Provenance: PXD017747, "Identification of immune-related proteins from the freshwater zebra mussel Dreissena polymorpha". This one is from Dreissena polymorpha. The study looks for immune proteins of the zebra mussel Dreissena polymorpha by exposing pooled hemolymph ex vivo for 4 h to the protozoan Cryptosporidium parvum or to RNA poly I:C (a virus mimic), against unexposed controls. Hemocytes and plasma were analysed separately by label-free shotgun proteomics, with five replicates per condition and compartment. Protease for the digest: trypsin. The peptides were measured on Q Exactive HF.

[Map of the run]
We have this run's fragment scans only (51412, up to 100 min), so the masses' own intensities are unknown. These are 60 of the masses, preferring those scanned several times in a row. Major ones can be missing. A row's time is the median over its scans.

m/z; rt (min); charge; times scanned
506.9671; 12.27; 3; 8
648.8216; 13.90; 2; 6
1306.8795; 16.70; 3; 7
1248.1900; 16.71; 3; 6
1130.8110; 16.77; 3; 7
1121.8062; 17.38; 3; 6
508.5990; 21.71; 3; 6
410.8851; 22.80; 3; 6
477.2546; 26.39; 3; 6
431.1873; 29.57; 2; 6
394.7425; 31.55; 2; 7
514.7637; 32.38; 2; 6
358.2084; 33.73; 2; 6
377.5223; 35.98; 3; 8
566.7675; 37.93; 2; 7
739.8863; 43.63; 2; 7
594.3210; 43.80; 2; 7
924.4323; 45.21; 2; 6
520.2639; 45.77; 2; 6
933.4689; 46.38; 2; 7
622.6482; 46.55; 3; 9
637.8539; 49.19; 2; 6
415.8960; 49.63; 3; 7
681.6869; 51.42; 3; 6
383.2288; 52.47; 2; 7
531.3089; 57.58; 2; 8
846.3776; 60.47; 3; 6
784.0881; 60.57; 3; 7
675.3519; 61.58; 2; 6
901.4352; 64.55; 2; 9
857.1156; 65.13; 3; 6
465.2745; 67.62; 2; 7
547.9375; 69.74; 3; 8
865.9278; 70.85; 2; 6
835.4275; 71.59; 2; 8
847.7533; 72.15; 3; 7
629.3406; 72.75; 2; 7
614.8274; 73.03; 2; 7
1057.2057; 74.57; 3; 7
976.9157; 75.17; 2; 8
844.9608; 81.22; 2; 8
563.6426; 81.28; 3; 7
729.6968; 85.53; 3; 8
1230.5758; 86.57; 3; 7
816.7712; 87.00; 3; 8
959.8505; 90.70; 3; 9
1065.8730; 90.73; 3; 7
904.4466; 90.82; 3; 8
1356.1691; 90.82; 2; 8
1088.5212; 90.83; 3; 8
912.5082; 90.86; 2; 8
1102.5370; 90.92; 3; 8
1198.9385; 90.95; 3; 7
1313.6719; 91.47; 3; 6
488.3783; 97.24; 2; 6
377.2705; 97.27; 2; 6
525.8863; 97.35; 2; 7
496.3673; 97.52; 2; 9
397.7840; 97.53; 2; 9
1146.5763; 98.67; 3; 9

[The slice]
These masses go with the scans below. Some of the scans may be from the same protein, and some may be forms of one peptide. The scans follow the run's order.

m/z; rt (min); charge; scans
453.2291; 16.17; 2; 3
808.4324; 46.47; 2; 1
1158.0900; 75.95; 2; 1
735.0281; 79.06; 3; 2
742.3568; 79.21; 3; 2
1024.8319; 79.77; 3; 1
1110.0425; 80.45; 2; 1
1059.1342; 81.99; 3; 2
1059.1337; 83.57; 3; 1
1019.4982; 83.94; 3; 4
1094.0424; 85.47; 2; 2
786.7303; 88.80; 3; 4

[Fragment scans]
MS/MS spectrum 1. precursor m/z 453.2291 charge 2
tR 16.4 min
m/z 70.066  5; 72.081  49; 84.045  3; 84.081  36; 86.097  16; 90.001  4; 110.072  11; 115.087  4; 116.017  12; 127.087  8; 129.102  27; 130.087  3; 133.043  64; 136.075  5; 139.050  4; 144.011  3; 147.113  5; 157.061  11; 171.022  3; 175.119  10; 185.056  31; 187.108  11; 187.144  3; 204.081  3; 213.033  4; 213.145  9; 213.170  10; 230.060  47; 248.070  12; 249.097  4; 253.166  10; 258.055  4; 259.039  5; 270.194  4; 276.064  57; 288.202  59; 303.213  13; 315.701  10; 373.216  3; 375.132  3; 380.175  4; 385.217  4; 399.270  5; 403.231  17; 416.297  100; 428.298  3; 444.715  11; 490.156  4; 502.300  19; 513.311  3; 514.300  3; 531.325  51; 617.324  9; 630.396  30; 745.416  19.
Explained peaks:
- 72.081: imm. V
- 84.081: imm. K-NH3
- 86.097: imm. L/I
- 129.102: y1-H2O
- 130.087: y1-NH3
- 133.043: a1
- 147.113: y1
- 248.070: a2
- 258.055: b2-H2O
- 270.194: IR internal
- 276.064: b2
- 303.213: y2
- 315.701: y5 2+
- 373.216: y6 2+
- 375.132: b3
- 380.175: b6 2+
- 385.217: DIR internal
- 399.270: y3-NH3
- 416.297: y3
- 444.715: parent-NH3 2+
- 490.156: b4
- 513.311: y4-H2O
- 514.300: y4-NH3
- 531.325: y4
- 630.396: y5
- 745.416: y6
First choice: C[Carbamidomethyl]DVDIRK
P(correct): 99%
Source protein: Actin (DPMN_090958, A0A9D4QYS5)

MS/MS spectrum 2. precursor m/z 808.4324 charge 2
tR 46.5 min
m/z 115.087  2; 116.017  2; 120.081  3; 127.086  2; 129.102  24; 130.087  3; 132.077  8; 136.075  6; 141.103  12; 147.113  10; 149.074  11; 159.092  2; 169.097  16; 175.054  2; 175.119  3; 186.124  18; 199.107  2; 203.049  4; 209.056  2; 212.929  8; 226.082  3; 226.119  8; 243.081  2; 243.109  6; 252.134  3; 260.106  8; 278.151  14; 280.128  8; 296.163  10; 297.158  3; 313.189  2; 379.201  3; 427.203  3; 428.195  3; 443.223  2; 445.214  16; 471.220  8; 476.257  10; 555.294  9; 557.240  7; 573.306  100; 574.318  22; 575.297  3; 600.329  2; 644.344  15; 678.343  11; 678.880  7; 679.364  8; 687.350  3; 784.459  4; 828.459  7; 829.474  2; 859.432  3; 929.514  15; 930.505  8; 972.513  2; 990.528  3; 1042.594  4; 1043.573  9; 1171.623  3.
Explained peaks:
- 129.102: y1-H2O
- 130.087: y1-NH3
- 141.103: AP-CO internal
- 147.113: y1
- 169.097: AP internal
- 199.107: PT internal
- 243.081: b2-NH3
- 260.106: b2
- 278.151: y2
- 379.201: y3
- 427.203: PPTM internal
- 428.195: b3-NH3
- 443.223: QK[Carbamidomethyl]E internal
- 476.257: y4
- 555.294: y5-H2O
- 557.240: b4-NH3
- 573.306: y5
- 644.344: y6
- 678.880: y12 2+
- 687.350: b5
- 828.459: y8
- 859.432: b7
- 929.514: y9
- 972.513: b8
- 1042.594: y10
First choice: MQK[Carbamidomethyl]EITALAPPTMK
P(correct): 75%
Source protein: Actin (DPMN_090958, A0A9D4QYS5), if the peptide is right

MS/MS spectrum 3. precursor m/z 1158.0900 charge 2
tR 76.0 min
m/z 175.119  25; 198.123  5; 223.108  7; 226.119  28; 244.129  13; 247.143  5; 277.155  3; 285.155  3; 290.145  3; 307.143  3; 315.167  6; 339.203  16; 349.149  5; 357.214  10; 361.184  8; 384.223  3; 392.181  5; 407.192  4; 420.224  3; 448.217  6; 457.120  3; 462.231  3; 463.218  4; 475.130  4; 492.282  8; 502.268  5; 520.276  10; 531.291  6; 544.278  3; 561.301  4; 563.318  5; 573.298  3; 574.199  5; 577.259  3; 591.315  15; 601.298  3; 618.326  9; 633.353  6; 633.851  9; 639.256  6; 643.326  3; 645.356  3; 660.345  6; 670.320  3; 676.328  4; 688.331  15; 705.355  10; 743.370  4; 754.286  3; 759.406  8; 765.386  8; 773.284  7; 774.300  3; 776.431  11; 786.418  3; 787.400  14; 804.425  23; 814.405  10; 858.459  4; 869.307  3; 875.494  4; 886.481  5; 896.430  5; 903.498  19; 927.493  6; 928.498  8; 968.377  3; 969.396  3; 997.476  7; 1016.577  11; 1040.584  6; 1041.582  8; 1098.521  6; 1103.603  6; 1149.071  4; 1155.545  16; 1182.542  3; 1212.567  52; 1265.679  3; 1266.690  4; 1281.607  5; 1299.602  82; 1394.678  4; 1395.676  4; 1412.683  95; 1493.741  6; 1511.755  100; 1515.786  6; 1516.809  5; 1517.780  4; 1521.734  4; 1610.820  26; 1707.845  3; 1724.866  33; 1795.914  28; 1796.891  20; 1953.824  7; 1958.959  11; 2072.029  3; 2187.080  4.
Explained peaks:
- 175.119: y1
- 226.119: b2-H2O
- 244.129: b2
- 277.155: LY internal
- 285.155: ANV internal
- 290.145: y2
- 315.167: LSGG internal
- 339.203: b3-H2O
- 349.149: YAN internal
- 357.214: b3
- 361.184: y3
- 384.223: ANVV internal
- 392.181: DLY internal
- 448.217: YANV internal
- 462.231: LYAN internal
- 463.218: DLYA internal
- 492.282: a4
- 502.268: b4-H2O
- 520.276: b4
- 531.291: y5
- 563.318: a5
- 573.298: b5-H2O
- 591.315: b5
- 601.298: y6-NH3
- 618.326: y6
- 688.331: b6-NH3
- 705.355: b6
- 765.386: y7
- 776.431: a7
- 786.418: b7-H2O
- 787.400: b7-NH3
- 804.425: b7
- 875.494: a8
- 896.430: y8
- 903.498: b8
- 997.476: y9
- 1016.577: b9
- 1098.521: y10
- 1103.603: b10
- 1149.071: parent-H2O 2+
- 1155.545: y11
- 1212.567: y12
- 1299.602: y13
- 1394.678: y14-H2O
- 1395.676: y14-H2O isotope
- 1412.683: y14
- 1493.741: y15-H2O
- 1511.755: y15
- 1610.820: y16
- 1707.845: y17-NH3
- 1724.866: y17
- 1795.914: y18
- 1958.959: y19
- 2072.029: y20
- 2187.080: y21
First choice: KDLYANVVLSGGTTMFSGIADR
P(correct): 99%
Source protein: Actin (DPMN_090958, A0A9D4QYS5)

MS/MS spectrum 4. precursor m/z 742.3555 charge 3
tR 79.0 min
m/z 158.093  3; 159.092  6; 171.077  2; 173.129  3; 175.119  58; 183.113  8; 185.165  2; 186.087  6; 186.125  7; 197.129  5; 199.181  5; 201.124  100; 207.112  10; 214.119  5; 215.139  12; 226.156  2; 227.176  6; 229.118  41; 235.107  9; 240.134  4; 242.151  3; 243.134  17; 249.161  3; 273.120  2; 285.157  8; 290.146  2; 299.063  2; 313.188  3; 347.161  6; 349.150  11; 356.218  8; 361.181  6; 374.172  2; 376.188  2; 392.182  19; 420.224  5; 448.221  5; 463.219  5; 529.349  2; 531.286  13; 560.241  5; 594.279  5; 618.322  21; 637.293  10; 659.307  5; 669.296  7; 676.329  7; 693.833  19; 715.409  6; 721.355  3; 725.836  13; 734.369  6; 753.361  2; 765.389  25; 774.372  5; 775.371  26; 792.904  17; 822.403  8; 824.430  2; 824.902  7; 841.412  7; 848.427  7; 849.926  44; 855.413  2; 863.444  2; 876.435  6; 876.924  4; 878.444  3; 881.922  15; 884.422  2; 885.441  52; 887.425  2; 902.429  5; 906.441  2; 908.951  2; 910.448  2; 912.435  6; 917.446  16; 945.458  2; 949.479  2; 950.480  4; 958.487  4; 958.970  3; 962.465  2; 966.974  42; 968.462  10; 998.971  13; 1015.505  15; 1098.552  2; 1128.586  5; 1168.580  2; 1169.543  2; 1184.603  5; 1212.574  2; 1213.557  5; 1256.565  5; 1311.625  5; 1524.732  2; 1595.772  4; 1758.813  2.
Explained peaks: -
First choice: unassigned

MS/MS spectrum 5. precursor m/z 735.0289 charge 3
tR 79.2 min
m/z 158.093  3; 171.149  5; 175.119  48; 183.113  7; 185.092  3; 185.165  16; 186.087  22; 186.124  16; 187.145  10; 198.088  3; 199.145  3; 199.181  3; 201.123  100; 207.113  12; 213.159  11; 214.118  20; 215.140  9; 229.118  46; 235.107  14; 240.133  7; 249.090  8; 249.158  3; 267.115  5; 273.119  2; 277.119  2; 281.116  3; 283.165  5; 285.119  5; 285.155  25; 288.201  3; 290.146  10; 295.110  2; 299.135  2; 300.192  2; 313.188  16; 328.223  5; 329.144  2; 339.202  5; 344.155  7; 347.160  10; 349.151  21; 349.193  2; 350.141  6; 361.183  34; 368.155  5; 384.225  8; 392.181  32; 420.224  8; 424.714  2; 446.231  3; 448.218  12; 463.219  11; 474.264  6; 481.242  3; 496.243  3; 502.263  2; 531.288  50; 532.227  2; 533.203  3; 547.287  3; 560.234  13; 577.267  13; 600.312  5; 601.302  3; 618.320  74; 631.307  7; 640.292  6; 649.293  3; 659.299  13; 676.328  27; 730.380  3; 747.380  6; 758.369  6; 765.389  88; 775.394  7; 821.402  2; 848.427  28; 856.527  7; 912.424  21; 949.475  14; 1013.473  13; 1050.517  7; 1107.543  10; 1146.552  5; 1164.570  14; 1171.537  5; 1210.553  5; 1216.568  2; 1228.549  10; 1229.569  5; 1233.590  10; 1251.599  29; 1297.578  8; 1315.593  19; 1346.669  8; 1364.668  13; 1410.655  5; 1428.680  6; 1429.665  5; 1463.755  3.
Relative to scan 3, the neutral mass is about 112.10 Da lighter. Recurring here: scan 3's y1, y2, y3, y5, y6 and y7.
Explained peaks:
- 158.093: y1-NH3
- 171.149: VV-CO internal
- 175.119: y1
- 185.165: VL-CO internal
- 186.087: AN internal
- 186.124: NV-CO internal
- 199.145: VV internal
- 201.123: a2
- 207.113: YA-CO internal
- 213.159: VL internal
- 214.118: NV internal
- 229.118: b2
- 235.107: YA internal
- 249.090: TM[Oxidation] internal
- 267.115: M[Oxidation]F-CO internal
- 273.119: y2-NH3
- 285.155: ANV internal
- 290.146: y2
- 295.110: M[Oxidation]F internal
- 300.192: VLS internal
- 313.188: NVV internal
- 344.155: y3-NH3
- 349.151: YAN internal
- 361.183: y3
- 384.225: ANVV internal
- 392.181: b3
- 448.218: YANV internal
- 463.219: b4
- 474.264: y4
- 531.288: y5
- 560.234: b5-NH3
- 577.267: b5
- 600.312: y6-H2O
- 618.320: y6
- 649.293: y13-H2O 2+
- 659.299: b6-NH3
- 676.328: b6
- 747.380: y7-H2O
- 758.369: b7-NH3
- 765.389: y7
- 775.394: b7
- 848.427: y8-CH4SO
- 912.424: y8
- 949.475: y9-CH4SO
- 1013.473: y9
- 1050.517: y10-CH4SO
- 1107.543: y11-CH4SO
- 1164.570: y12-CH4SO
- 1171.537: y11
- 1210.553: y12-H2O
- 1251.599: y13-CH4SO
- 1297.578: y13-H2O
- 1315.593: y13
- 1410.655: y14-H2O
- 1428.680: y14
- 1463.755: y15-CH4SO
First choice: DLYANVVLSGGTTM[Oxidation]FSGIADR
P(correct): 99%
Source protein: Actin (DPMN_090958, A0A9D4QYS5)

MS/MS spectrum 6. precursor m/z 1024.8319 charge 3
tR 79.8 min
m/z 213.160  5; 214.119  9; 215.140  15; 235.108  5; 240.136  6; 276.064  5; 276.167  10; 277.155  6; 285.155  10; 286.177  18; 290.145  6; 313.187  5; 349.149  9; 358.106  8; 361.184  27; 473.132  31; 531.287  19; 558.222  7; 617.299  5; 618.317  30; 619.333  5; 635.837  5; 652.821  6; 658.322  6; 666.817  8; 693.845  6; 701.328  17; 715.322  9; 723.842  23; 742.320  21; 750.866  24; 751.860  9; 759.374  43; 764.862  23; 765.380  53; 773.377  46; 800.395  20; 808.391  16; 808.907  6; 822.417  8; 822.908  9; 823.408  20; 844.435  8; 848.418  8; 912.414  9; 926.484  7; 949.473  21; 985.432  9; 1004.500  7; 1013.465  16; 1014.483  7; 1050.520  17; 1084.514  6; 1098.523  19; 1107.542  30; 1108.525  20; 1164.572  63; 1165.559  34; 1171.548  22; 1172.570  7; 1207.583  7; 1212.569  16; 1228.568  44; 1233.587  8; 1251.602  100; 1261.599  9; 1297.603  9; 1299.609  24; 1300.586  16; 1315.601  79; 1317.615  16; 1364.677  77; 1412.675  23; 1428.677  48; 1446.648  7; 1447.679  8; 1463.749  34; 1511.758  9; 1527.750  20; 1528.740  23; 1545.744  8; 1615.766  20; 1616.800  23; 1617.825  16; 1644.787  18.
Compared with scan 5, the neutral mass is about 869.41 Da heavier. Shared peaks include scan 5's y5, y6, y7, y8, y9, y11, y13 and y14. Shifted by that mass: scan 5's b2 to 1098.523 (b9 here), b3 to 1261.599 (b10 here), b5 to 1446.648 (b12 here), b6 to 1545.744 (b13 here), b7 to 1644.787 (b14 here).
Explained peaks:
- 213.160: VL internal
- 214.119: NV internal
- 235.108: YA internal
- 277.155: LY internal
- 285.155: ANV internal
- 290.145: y2
- 313.187: NVV internal
- 349.149: YAN internal
- 358.106: b3
- 361.184: y3
- 473.132: b4
- 531.287: y5
- 618.317: y6
- 666.817: b11 2+
- 715.322: b12-NH3 2+
- 723.842: b12 2+
- 742.320: b6
- 764.862: b13-NH3 2+
- 765.380: y7
- 773.377: b13 2+
- 822.908: b14 2+
- 912.414: y8
- 949.473: y9-CH4SO
- 985.432: b8
- 1013.465: y9
- 1050.520: y10-CH4SO
- 1098.523: b9
- 1107.542: y11-CH4SO
- 1171.548: y11
- 1228.568: y12
- 1233.587: a10
- 1251.602: y13-CH4SO
- 1261.599: b10
- 1297.603: y13-H2O
- 1315.601: y13
- 1364.677: y14-CH4SO
- 1428.677: y14
- 1446.648: b12
- 1463.749: y15-CH4SO
- 1527.750: y15
- 1528.740: b13-NH3
- 1545.744: b13
- 1616.800: a14
- 1644.787: b14
First choice: C[Pyro-carbamidomethyl]DVDIRKDLYANVVLSGGTTM[Oxidation]FSGIADR
P(correct): 70%
Source protein: Actin (DPMN_090958, A0A9D4QYS5), if the peptide is right

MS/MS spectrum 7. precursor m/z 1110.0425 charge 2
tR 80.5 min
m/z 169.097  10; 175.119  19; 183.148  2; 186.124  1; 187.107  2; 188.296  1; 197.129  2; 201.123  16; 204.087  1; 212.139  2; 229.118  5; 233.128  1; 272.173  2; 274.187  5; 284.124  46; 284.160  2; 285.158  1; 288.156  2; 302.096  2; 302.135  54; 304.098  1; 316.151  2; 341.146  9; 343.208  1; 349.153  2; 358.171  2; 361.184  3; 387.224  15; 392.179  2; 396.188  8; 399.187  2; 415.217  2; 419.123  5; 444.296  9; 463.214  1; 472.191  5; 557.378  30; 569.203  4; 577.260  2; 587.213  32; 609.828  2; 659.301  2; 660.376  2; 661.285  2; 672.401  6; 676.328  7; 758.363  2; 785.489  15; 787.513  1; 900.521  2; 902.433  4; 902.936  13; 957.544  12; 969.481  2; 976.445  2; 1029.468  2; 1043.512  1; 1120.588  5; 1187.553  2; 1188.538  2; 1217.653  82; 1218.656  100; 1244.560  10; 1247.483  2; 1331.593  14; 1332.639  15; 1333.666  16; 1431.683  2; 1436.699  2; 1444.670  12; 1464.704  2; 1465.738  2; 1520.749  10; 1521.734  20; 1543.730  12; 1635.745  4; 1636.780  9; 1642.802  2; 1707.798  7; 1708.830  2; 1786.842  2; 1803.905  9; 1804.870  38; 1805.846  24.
Explained peaks:
- 175.119: y1
- 201.123: a2
- 229.118: b2
- 361.184: y3
- 392.179: b3
- 463.214: b4
- 577.260: b5
- 659.301: b6-NH3
- 676.328: b6
- 758.363: b7-NH3
- 1029.468: y9
- 1043.512: y20-H2O 2+
- 1187.553: y11
- 1244.560: y12
- 1331.593: y13
- 1436.699: b14-H2O
- 1444.670: y14
- 1543.730: y15
- 1642.802: y16
First choice: DLYANVVLSGGTTM[Dioxidation]FSGIADR
P(correct): 40%
Source protein: Actin (DPMN_090958, A0A9D4QYS5), if the peptide is right

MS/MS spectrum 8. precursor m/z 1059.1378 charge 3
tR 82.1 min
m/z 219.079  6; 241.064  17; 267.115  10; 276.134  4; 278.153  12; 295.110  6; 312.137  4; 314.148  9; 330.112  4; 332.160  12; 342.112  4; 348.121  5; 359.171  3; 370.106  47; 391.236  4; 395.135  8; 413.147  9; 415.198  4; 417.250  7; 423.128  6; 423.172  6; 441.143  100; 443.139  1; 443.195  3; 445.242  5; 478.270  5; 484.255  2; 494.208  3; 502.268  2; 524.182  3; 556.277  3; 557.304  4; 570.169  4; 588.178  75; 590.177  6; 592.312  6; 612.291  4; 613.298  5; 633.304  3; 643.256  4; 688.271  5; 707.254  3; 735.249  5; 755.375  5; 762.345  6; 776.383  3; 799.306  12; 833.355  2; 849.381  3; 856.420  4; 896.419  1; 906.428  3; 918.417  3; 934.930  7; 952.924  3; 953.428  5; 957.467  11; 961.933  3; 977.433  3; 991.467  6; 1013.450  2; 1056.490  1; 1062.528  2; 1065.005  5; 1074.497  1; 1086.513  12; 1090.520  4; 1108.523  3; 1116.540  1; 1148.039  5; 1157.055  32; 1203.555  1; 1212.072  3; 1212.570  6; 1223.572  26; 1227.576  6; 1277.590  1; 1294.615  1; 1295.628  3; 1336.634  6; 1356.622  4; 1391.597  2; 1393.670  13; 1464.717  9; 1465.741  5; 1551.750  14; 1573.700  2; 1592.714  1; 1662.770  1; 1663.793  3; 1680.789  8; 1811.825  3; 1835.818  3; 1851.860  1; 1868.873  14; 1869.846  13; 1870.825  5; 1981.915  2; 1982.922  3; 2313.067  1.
Explained peaks:
- 219.079: AM[Oxidation] internal
- 241.064: b2
- 267.115: M[Oxidation]F-CO internal
- 276.134: FQ internal
- 278.153: y2
- 295.110: M[Oxidation]F internal
- 314.148: PSF-H2O internal
- 330.112: EAM[Oxidation]-H2O internal
- 332.160: PSF internal
- 342.112: a3
- 348.121: EAM[Oxidation] internal
- 370.106: b3
- 391.236: y3
- 413.147: a4
- 423.128: b4-H2O
- 423.172: M[Oxidation]FQ internal
- 441.143: b4
- 445.242: PSFL internal
- 478.270: y4
- 494.208: AM[Oxidation]FQ internal
- 502.268: PSFLG internal
- 524.182: b5-CH4SO
- 570.169: b5-H2O
- 588.178: b5
- 592.312: y5
- 612.291: y10 2+
- 633.304: PSFLGM internal
- 707.254: a6
- 735.249: b6
- 755.375: y6
- 776.383: y14 2+
- 799.306: b7-CH4SO
- 856.420: y7
- 906.428: y16 2+
- 934.930: y17 2+
- 957.467: y8
- 991.467: y18 2+
- 1056.490: y19-NH3 2+
- 1065.005: y19 2+
- 1086.513: y9
- 1108.523: y20 2+
- 1148.039: y21-H2O 2+
- 1157.055: y21 2+
- 1212.072: y22-H2O 2+
- 1212.570: y22-NH3 2+
- 1223.572: y10
- 1294.615: y23 2+
- 1393.670: y12
- 1464.717: y13
- 1551.750: y14
- 1662.770: y15-H2O
- 1680.789: y15
- 1811.825: y16
- 1868.873: y17
- 1981.915: y18
- 1982.922: y18 isotope
- 2313.067: y21
First choice: C[Pyro-carbamidomethyl]PEAM[Oxidation]FQPSFLGMESAGIHETTYNSIMK
P(correct): 75%
Source protein: Actin (DPMN_090958, A0A9D4QYS5), if the peptide is right

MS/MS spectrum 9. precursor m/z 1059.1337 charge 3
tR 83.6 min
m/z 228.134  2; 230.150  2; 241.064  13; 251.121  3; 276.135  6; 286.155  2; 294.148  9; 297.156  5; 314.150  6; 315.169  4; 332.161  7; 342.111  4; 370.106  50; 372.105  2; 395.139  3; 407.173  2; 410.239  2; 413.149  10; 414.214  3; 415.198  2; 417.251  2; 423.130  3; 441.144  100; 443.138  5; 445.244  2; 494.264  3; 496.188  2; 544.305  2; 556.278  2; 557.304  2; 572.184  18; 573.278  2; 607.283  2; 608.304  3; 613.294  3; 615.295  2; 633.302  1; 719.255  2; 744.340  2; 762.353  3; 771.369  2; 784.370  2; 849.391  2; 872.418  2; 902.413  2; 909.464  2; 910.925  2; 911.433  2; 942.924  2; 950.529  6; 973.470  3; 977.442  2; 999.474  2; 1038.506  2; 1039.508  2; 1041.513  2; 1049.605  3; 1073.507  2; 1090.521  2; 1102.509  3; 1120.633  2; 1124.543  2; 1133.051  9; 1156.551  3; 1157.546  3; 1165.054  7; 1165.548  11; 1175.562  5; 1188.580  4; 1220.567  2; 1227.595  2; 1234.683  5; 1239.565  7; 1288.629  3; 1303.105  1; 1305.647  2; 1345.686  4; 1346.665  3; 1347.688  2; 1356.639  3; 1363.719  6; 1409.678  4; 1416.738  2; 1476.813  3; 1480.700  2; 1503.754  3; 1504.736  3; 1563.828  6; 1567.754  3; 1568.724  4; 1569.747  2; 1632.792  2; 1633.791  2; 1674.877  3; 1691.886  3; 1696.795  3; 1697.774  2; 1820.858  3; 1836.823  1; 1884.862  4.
Explained peaks:
- 230.150: y2-CH4SO
- 241.064: b2
- 276.135: y2-H2O
- 294.148: y2
- 297.156: NSI-H2O internal
- 314.150: PSF-H2O internal
- 315.169: NSI internal
- 332.161: PSF internal
- 342.111: a3
- 370.106: b3
- 407.173: MFQ internal
- 413.149: a4
- 423.130: b4-H2O
- 441.144: b4
- 445.244: PSFL internal
- 494.264: y4
- 544.305: y5-CH4SO
- 572.184: b5
- 608.304: y5
- 633.302: PSFLGM internal
- 719.255: b6
- 771.369: y6
- 784.370: y14 2+
- 872.418: y7
- 909.464: y8-CH4SO
- 910.925: y17-CH4SO 2+
- 911.433: y17-CH4SO 2+ isotope
- 942.924: y17 2+
- 973.470: y8
- 999.474: y18 2+
- 1038.506: y9-CH4SO
- 1039.508: y9-CH4SO isotope
- 1102.509: y9
- 1133.051: y21-CH4SO 2+
- 1156.551: y21-NH3 2+
- 1165.054: y21 2+
- 1165.548: y21 2+ isotope
- 1175.562: y10-CH4SO
- 1220.567: y22-NH3 2+
- 1239.565: y10
- 1409.678: y12
- 1480.700: y13
- 1567.754: y14
- 1632.792: y15-CH4SO
- 1633.791: y15-CH4SO isotope
- 1696.795: y15
- 1820.858: y17-CH4SO
- 1884.862: y17
First choice: C[Pyro-carbamidomethyl]PEAMFQPSFLGMESAGIHETTYNSIM[Oxidation]K
P(correct): 75%
Source protein: Actin (DPMN_090958, A0A9D4QYS5), if the peptide is right

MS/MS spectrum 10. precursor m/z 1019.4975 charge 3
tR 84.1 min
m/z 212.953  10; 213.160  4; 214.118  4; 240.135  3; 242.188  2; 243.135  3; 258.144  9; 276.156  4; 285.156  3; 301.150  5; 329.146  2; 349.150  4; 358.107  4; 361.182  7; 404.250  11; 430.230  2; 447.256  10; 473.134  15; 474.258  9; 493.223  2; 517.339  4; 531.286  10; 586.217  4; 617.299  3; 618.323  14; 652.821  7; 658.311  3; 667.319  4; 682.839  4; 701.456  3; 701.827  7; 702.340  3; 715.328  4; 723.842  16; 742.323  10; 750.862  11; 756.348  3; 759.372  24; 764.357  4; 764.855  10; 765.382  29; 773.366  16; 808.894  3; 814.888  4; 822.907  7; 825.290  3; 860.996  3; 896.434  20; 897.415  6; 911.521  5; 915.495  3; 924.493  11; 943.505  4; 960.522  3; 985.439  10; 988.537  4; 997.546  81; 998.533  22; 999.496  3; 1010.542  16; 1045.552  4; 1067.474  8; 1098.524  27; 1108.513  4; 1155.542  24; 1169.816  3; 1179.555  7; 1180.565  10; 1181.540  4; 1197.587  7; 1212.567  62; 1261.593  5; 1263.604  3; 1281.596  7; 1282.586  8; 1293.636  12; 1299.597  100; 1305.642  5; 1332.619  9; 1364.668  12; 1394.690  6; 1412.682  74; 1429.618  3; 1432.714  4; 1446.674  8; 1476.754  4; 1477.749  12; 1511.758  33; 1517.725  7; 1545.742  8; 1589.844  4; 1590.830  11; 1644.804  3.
Compared with scan 3, this peptide measures about 741.31 Da heavier. Shared peaks include that scan's y6, y7, y8, y11, y12, y13, y14 and y15. Moved by the same mass: scan 3's b2 to 985.439 (b8 here), b3 to 1098.524 (b9 here), b4 to 1261.593 (b10 here), b5 to 1332.619 (b11 here), b6 to 1446.674 (b12 here).
Explained peaks:
- 213.160: VL internal
- 214.118: NV internal
- 240.135: LSG-H2O internal
- 258.144: LSG internal
- 285.156: ANV internal
- 301.150: y6-NH3 2+
- 349.150: YAN internal
- 358.107: b3
- 361.182: y3
- 473.134: b4
- 474.258: y4
- 493.223: b8 2+
- 531.286: y5
- 586.217: b5
- 618.323: y6
- 658.311: b11-NH3 2+
- 715.328: b12-NH3 2+
- 723.842: b12 2+
- 742.323: b6
- 764.357: b13-H2O 2+
- 764.855: b13-NH3 2+
- 765.382: y7
- 773.366: b13 2+
- 822.907: b14 2+
- 896.434: y8
- 985.439: b8
- 1098.524: b9
- 1155.542: y11
- 1212.567: y12
- 1261.593: b10
- 1263.604: b23 2+
- 1281.596: y13-H2O
- 1282.586: y13-NH3
- 1299.597: y13
- 1332.619: b11
- 1394.690: y14-H2O
- 1412.682: y14
- 1429.618: b12-NH3
- 1446.674: b12
- 1511.758: y15
- 1545.742: b13
- 1644.804: b14
First choice: C[Pyro-carbamidomethyl]DVDIRKDLYANVVLSGGTTMFSGIADR
P(correct): 70%
Source protein: Actin (DPMN_090958, A0A9D4QYS5), if the peptide is right

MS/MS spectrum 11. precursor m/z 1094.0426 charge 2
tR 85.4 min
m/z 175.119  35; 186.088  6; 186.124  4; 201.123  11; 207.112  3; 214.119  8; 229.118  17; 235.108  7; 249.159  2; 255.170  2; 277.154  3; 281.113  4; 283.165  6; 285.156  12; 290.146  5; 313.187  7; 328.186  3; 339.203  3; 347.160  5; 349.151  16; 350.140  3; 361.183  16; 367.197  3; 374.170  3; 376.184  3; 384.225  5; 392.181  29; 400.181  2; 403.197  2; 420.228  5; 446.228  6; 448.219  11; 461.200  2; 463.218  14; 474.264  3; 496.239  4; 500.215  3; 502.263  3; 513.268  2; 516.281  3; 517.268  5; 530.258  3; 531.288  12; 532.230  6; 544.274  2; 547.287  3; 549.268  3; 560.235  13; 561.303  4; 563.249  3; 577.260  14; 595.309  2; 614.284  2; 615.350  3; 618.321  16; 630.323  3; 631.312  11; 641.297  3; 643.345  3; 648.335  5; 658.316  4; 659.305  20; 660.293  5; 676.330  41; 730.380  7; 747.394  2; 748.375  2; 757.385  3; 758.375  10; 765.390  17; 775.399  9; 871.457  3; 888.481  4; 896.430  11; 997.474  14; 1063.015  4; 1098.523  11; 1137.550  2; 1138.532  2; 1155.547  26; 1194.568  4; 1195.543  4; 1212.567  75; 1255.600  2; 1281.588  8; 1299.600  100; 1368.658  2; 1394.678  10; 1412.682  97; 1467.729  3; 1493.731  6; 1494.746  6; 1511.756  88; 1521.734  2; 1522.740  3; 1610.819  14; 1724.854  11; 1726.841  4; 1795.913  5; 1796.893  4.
Relative to scan 5, the neutral mass is about 15.99 Da lighter. Recurring here: that scan's b7, y1, y2, y3, y4, y5, y6 and y7. Moved by the same mass: that scan's y8 to 896.430, y9 to 997.474, y11 to 1155.547, y13 to 1299.600, y14 to 1412.682.
Explained peaks:
- 175.119: y1
- 186.088: AN internal
- 186.124: NV-CO internal
- 201.123: a2
- 207.112: YA-CO internal
- 214.119: NV internal
- 229.118: b2
- 235.108: YA internal
- 249.159: LY-CO internal
- 277.154: LY internal
- 285.156: ANV internal
- 290.146: y2
- 313.187: NVV internal
- 349.151: YAN internal
- 361.183: y3
- 374.170: b3-H2O
- 384.225: ANVV internal
- 392.181: b3
- 448.219: YANV internal
- 463.218: b4
- 474.264: y4
- 531.288: y5
- 549.268: a5
- 560.235: b5-NH3
- 577.260: b5
- 618.321: y6
- 641.297: y13-H2O 2+
- 648.335: a6
- 658.316: b6-H2O
- 659.305: b6-NH3
- 676.330: b6
- 757.385: b7-H2O
- 758.375: b7-NH3
- 765.390: y7
- 775.399: b7
- 871.457: b8-NH3
- 888.481: b8
- 896.430: y8
- 997.474: y9
- 1098.523: y10
- 1155.547: y11
- 1195.543: y12-NH3
- 1212.567: y12
- 1281.588: y13-H2O
- 1299.600: y13
- 1394.678: y14-H2O
- 1412.682: y14
- 1493.731: y15-H2O
- 1494.746: y15-H2O isotope
- 1511.756: y15
- 1610.819: y16
- 1724.854: y17
- 1795.913: y18
First choice: DLYANVVLSGGTTMFSGIADR
P(correct): 99%
Source protein: Actin (DPMN_090958, A0A9D4QYS5)

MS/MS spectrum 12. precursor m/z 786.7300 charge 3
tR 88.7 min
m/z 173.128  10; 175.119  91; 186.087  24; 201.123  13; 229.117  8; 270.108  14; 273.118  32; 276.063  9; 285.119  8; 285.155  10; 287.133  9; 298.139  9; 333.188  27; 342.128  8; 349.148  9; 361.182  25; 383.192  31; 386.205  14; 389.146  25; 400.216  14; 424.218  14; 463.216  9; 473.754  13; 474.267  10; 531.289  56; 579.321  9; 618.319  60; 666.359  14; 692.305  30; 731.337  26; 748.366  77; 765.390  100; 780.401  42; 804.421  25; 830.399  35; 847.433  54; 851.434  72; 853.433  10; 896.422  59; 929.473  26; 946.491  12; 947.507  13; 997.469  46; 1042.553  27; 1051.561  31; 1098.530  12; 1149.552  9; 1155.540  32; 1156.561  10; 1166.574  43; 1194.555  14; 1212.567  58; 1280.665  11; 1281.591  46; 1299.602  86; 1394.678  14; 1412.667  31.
Compared with scan 3, this peptide measures about 43.00 Da heavier. The peaks in common include scan 3's y7, y8, y9, y10, y11, y12, y13 and y14. Moved by the same mass: that scan's b2 to 287.133, b3 to 400.216, b6 to 748.366, b7 to 847.433, b8 to 946.491.
Explained peaks:
- 173.128: LS-CO internal
- 175.119: y1
- 186.087: AN internal
- 201.123: LS internal
- 229.117: DL internal
- 270.108: b2-NH3
- 273.118: y2-NH3
- 285.155: ANV internal
- 287.133: b2
- 349.148: YAN internal
- 361.182: y3
- 383.192: y7 2+
- 400.216: b3
- 424.218: b7 2+
- 463.216: DLYA internal
- 473.754: b8 2+
- 474.267: y4
- 531.289: y5
- 618.319: y6
- 731.337: b6-NH3
- 748.366: b6
- 765.390: y7
- 830.399: b7-NH3
- 847.433: b7
- 896.422: y8
- 929.473: b8-NH3
- 946.491: b8
- 997.469: y9
- 1042.553: b9-NH3
- 1098.530: y10
- 1155.540: y11
- 1194.555: y12-H2O
- 1212.567: y12
- 1281.591: y13-H2O
- 1299.602: y13
- 1394.678: y14-H2O
- 1412.667: y14
First choice: [Carbamyl]-KDLYANVVLSGGTTMFSGIADR
P(correct): 80%
Not ruled out: K[Carbamyl]DLYANVVLSGGTTMFSGIADR (prob. 5%)
Source protein: Actin (DPMN_090958, A0A9D4QYS5)

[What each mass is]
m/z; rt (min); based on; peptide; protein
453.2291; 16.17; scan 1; C[Carbamidomethyl]DVDIRK; Actin (A0A9D4QYS5)
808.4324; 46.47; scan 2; MQK[Carbamidomethyl]EITALAPPTMK (uncertain); Actin (A0A9D4QYS5), if the peptide is right
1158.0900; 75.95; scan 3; KDLYANVVLSGGTTMFSGIADR; Actin (A0A9D4QYS5)
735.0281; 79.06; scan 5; DLYANVVLSGGTTM[Oxidation]FSGIADR; Actin (A0A9D4QYS5)
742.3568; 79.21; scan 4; no label; -
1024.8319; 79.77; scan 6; C[Pyro-carbamidomethyl]DVDIRKDLYANVVLSGGTTM[Oxidation]FSGIADR (uncertain); Actin (A0A9D4QYS5), if the peptide is right
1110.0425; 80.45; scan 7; DLYANVVLSGGTTM[Dioxidation]FSGIADR (only a guess); Actin (A0A9D4QYS5), if the peptide is right
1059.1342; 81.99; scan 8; C[Pyro-carbamidomethyl]PEAM[Oxidation]FQPSFLGMESAGIHETTYNSIMK (uncertain); Actin (A0A9D4QYS5), if the peptide is right
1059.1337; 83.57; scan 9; C[Pyro-carbamidomethyl]PEAMFQPSFLGMESAGIHETTYNSIM[Oxidation]K (uncertain); Actin (A0A9D4QYS5), if the peptide is right
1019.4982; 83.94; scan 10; C[Pyro-carbamidomethyl]DVDIRKDLYANVVLSGGTTMFSGIADR (uncertain); Actin (A0A9D4QYS5), if the peptide is right
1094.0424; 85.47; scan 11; DLYANVVLSGGTTMFSGIADR; Actin (A0A9D4QYS5)
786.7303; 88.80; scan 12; [Carbamyl]-KDLYANVVLSGGTTMFSGIADR (site uncertain); Actin (A0A9D4QYS5)

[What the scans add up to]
- Scans 1, 3, 5, 11 and 12: 3 peptides of Actin (DPMN_090958, A0A9D4QYS5). These scans cover residues 286-313 of its 376 residues. Scans 2, 6, 7, 8, 9 and 10 may belong here too.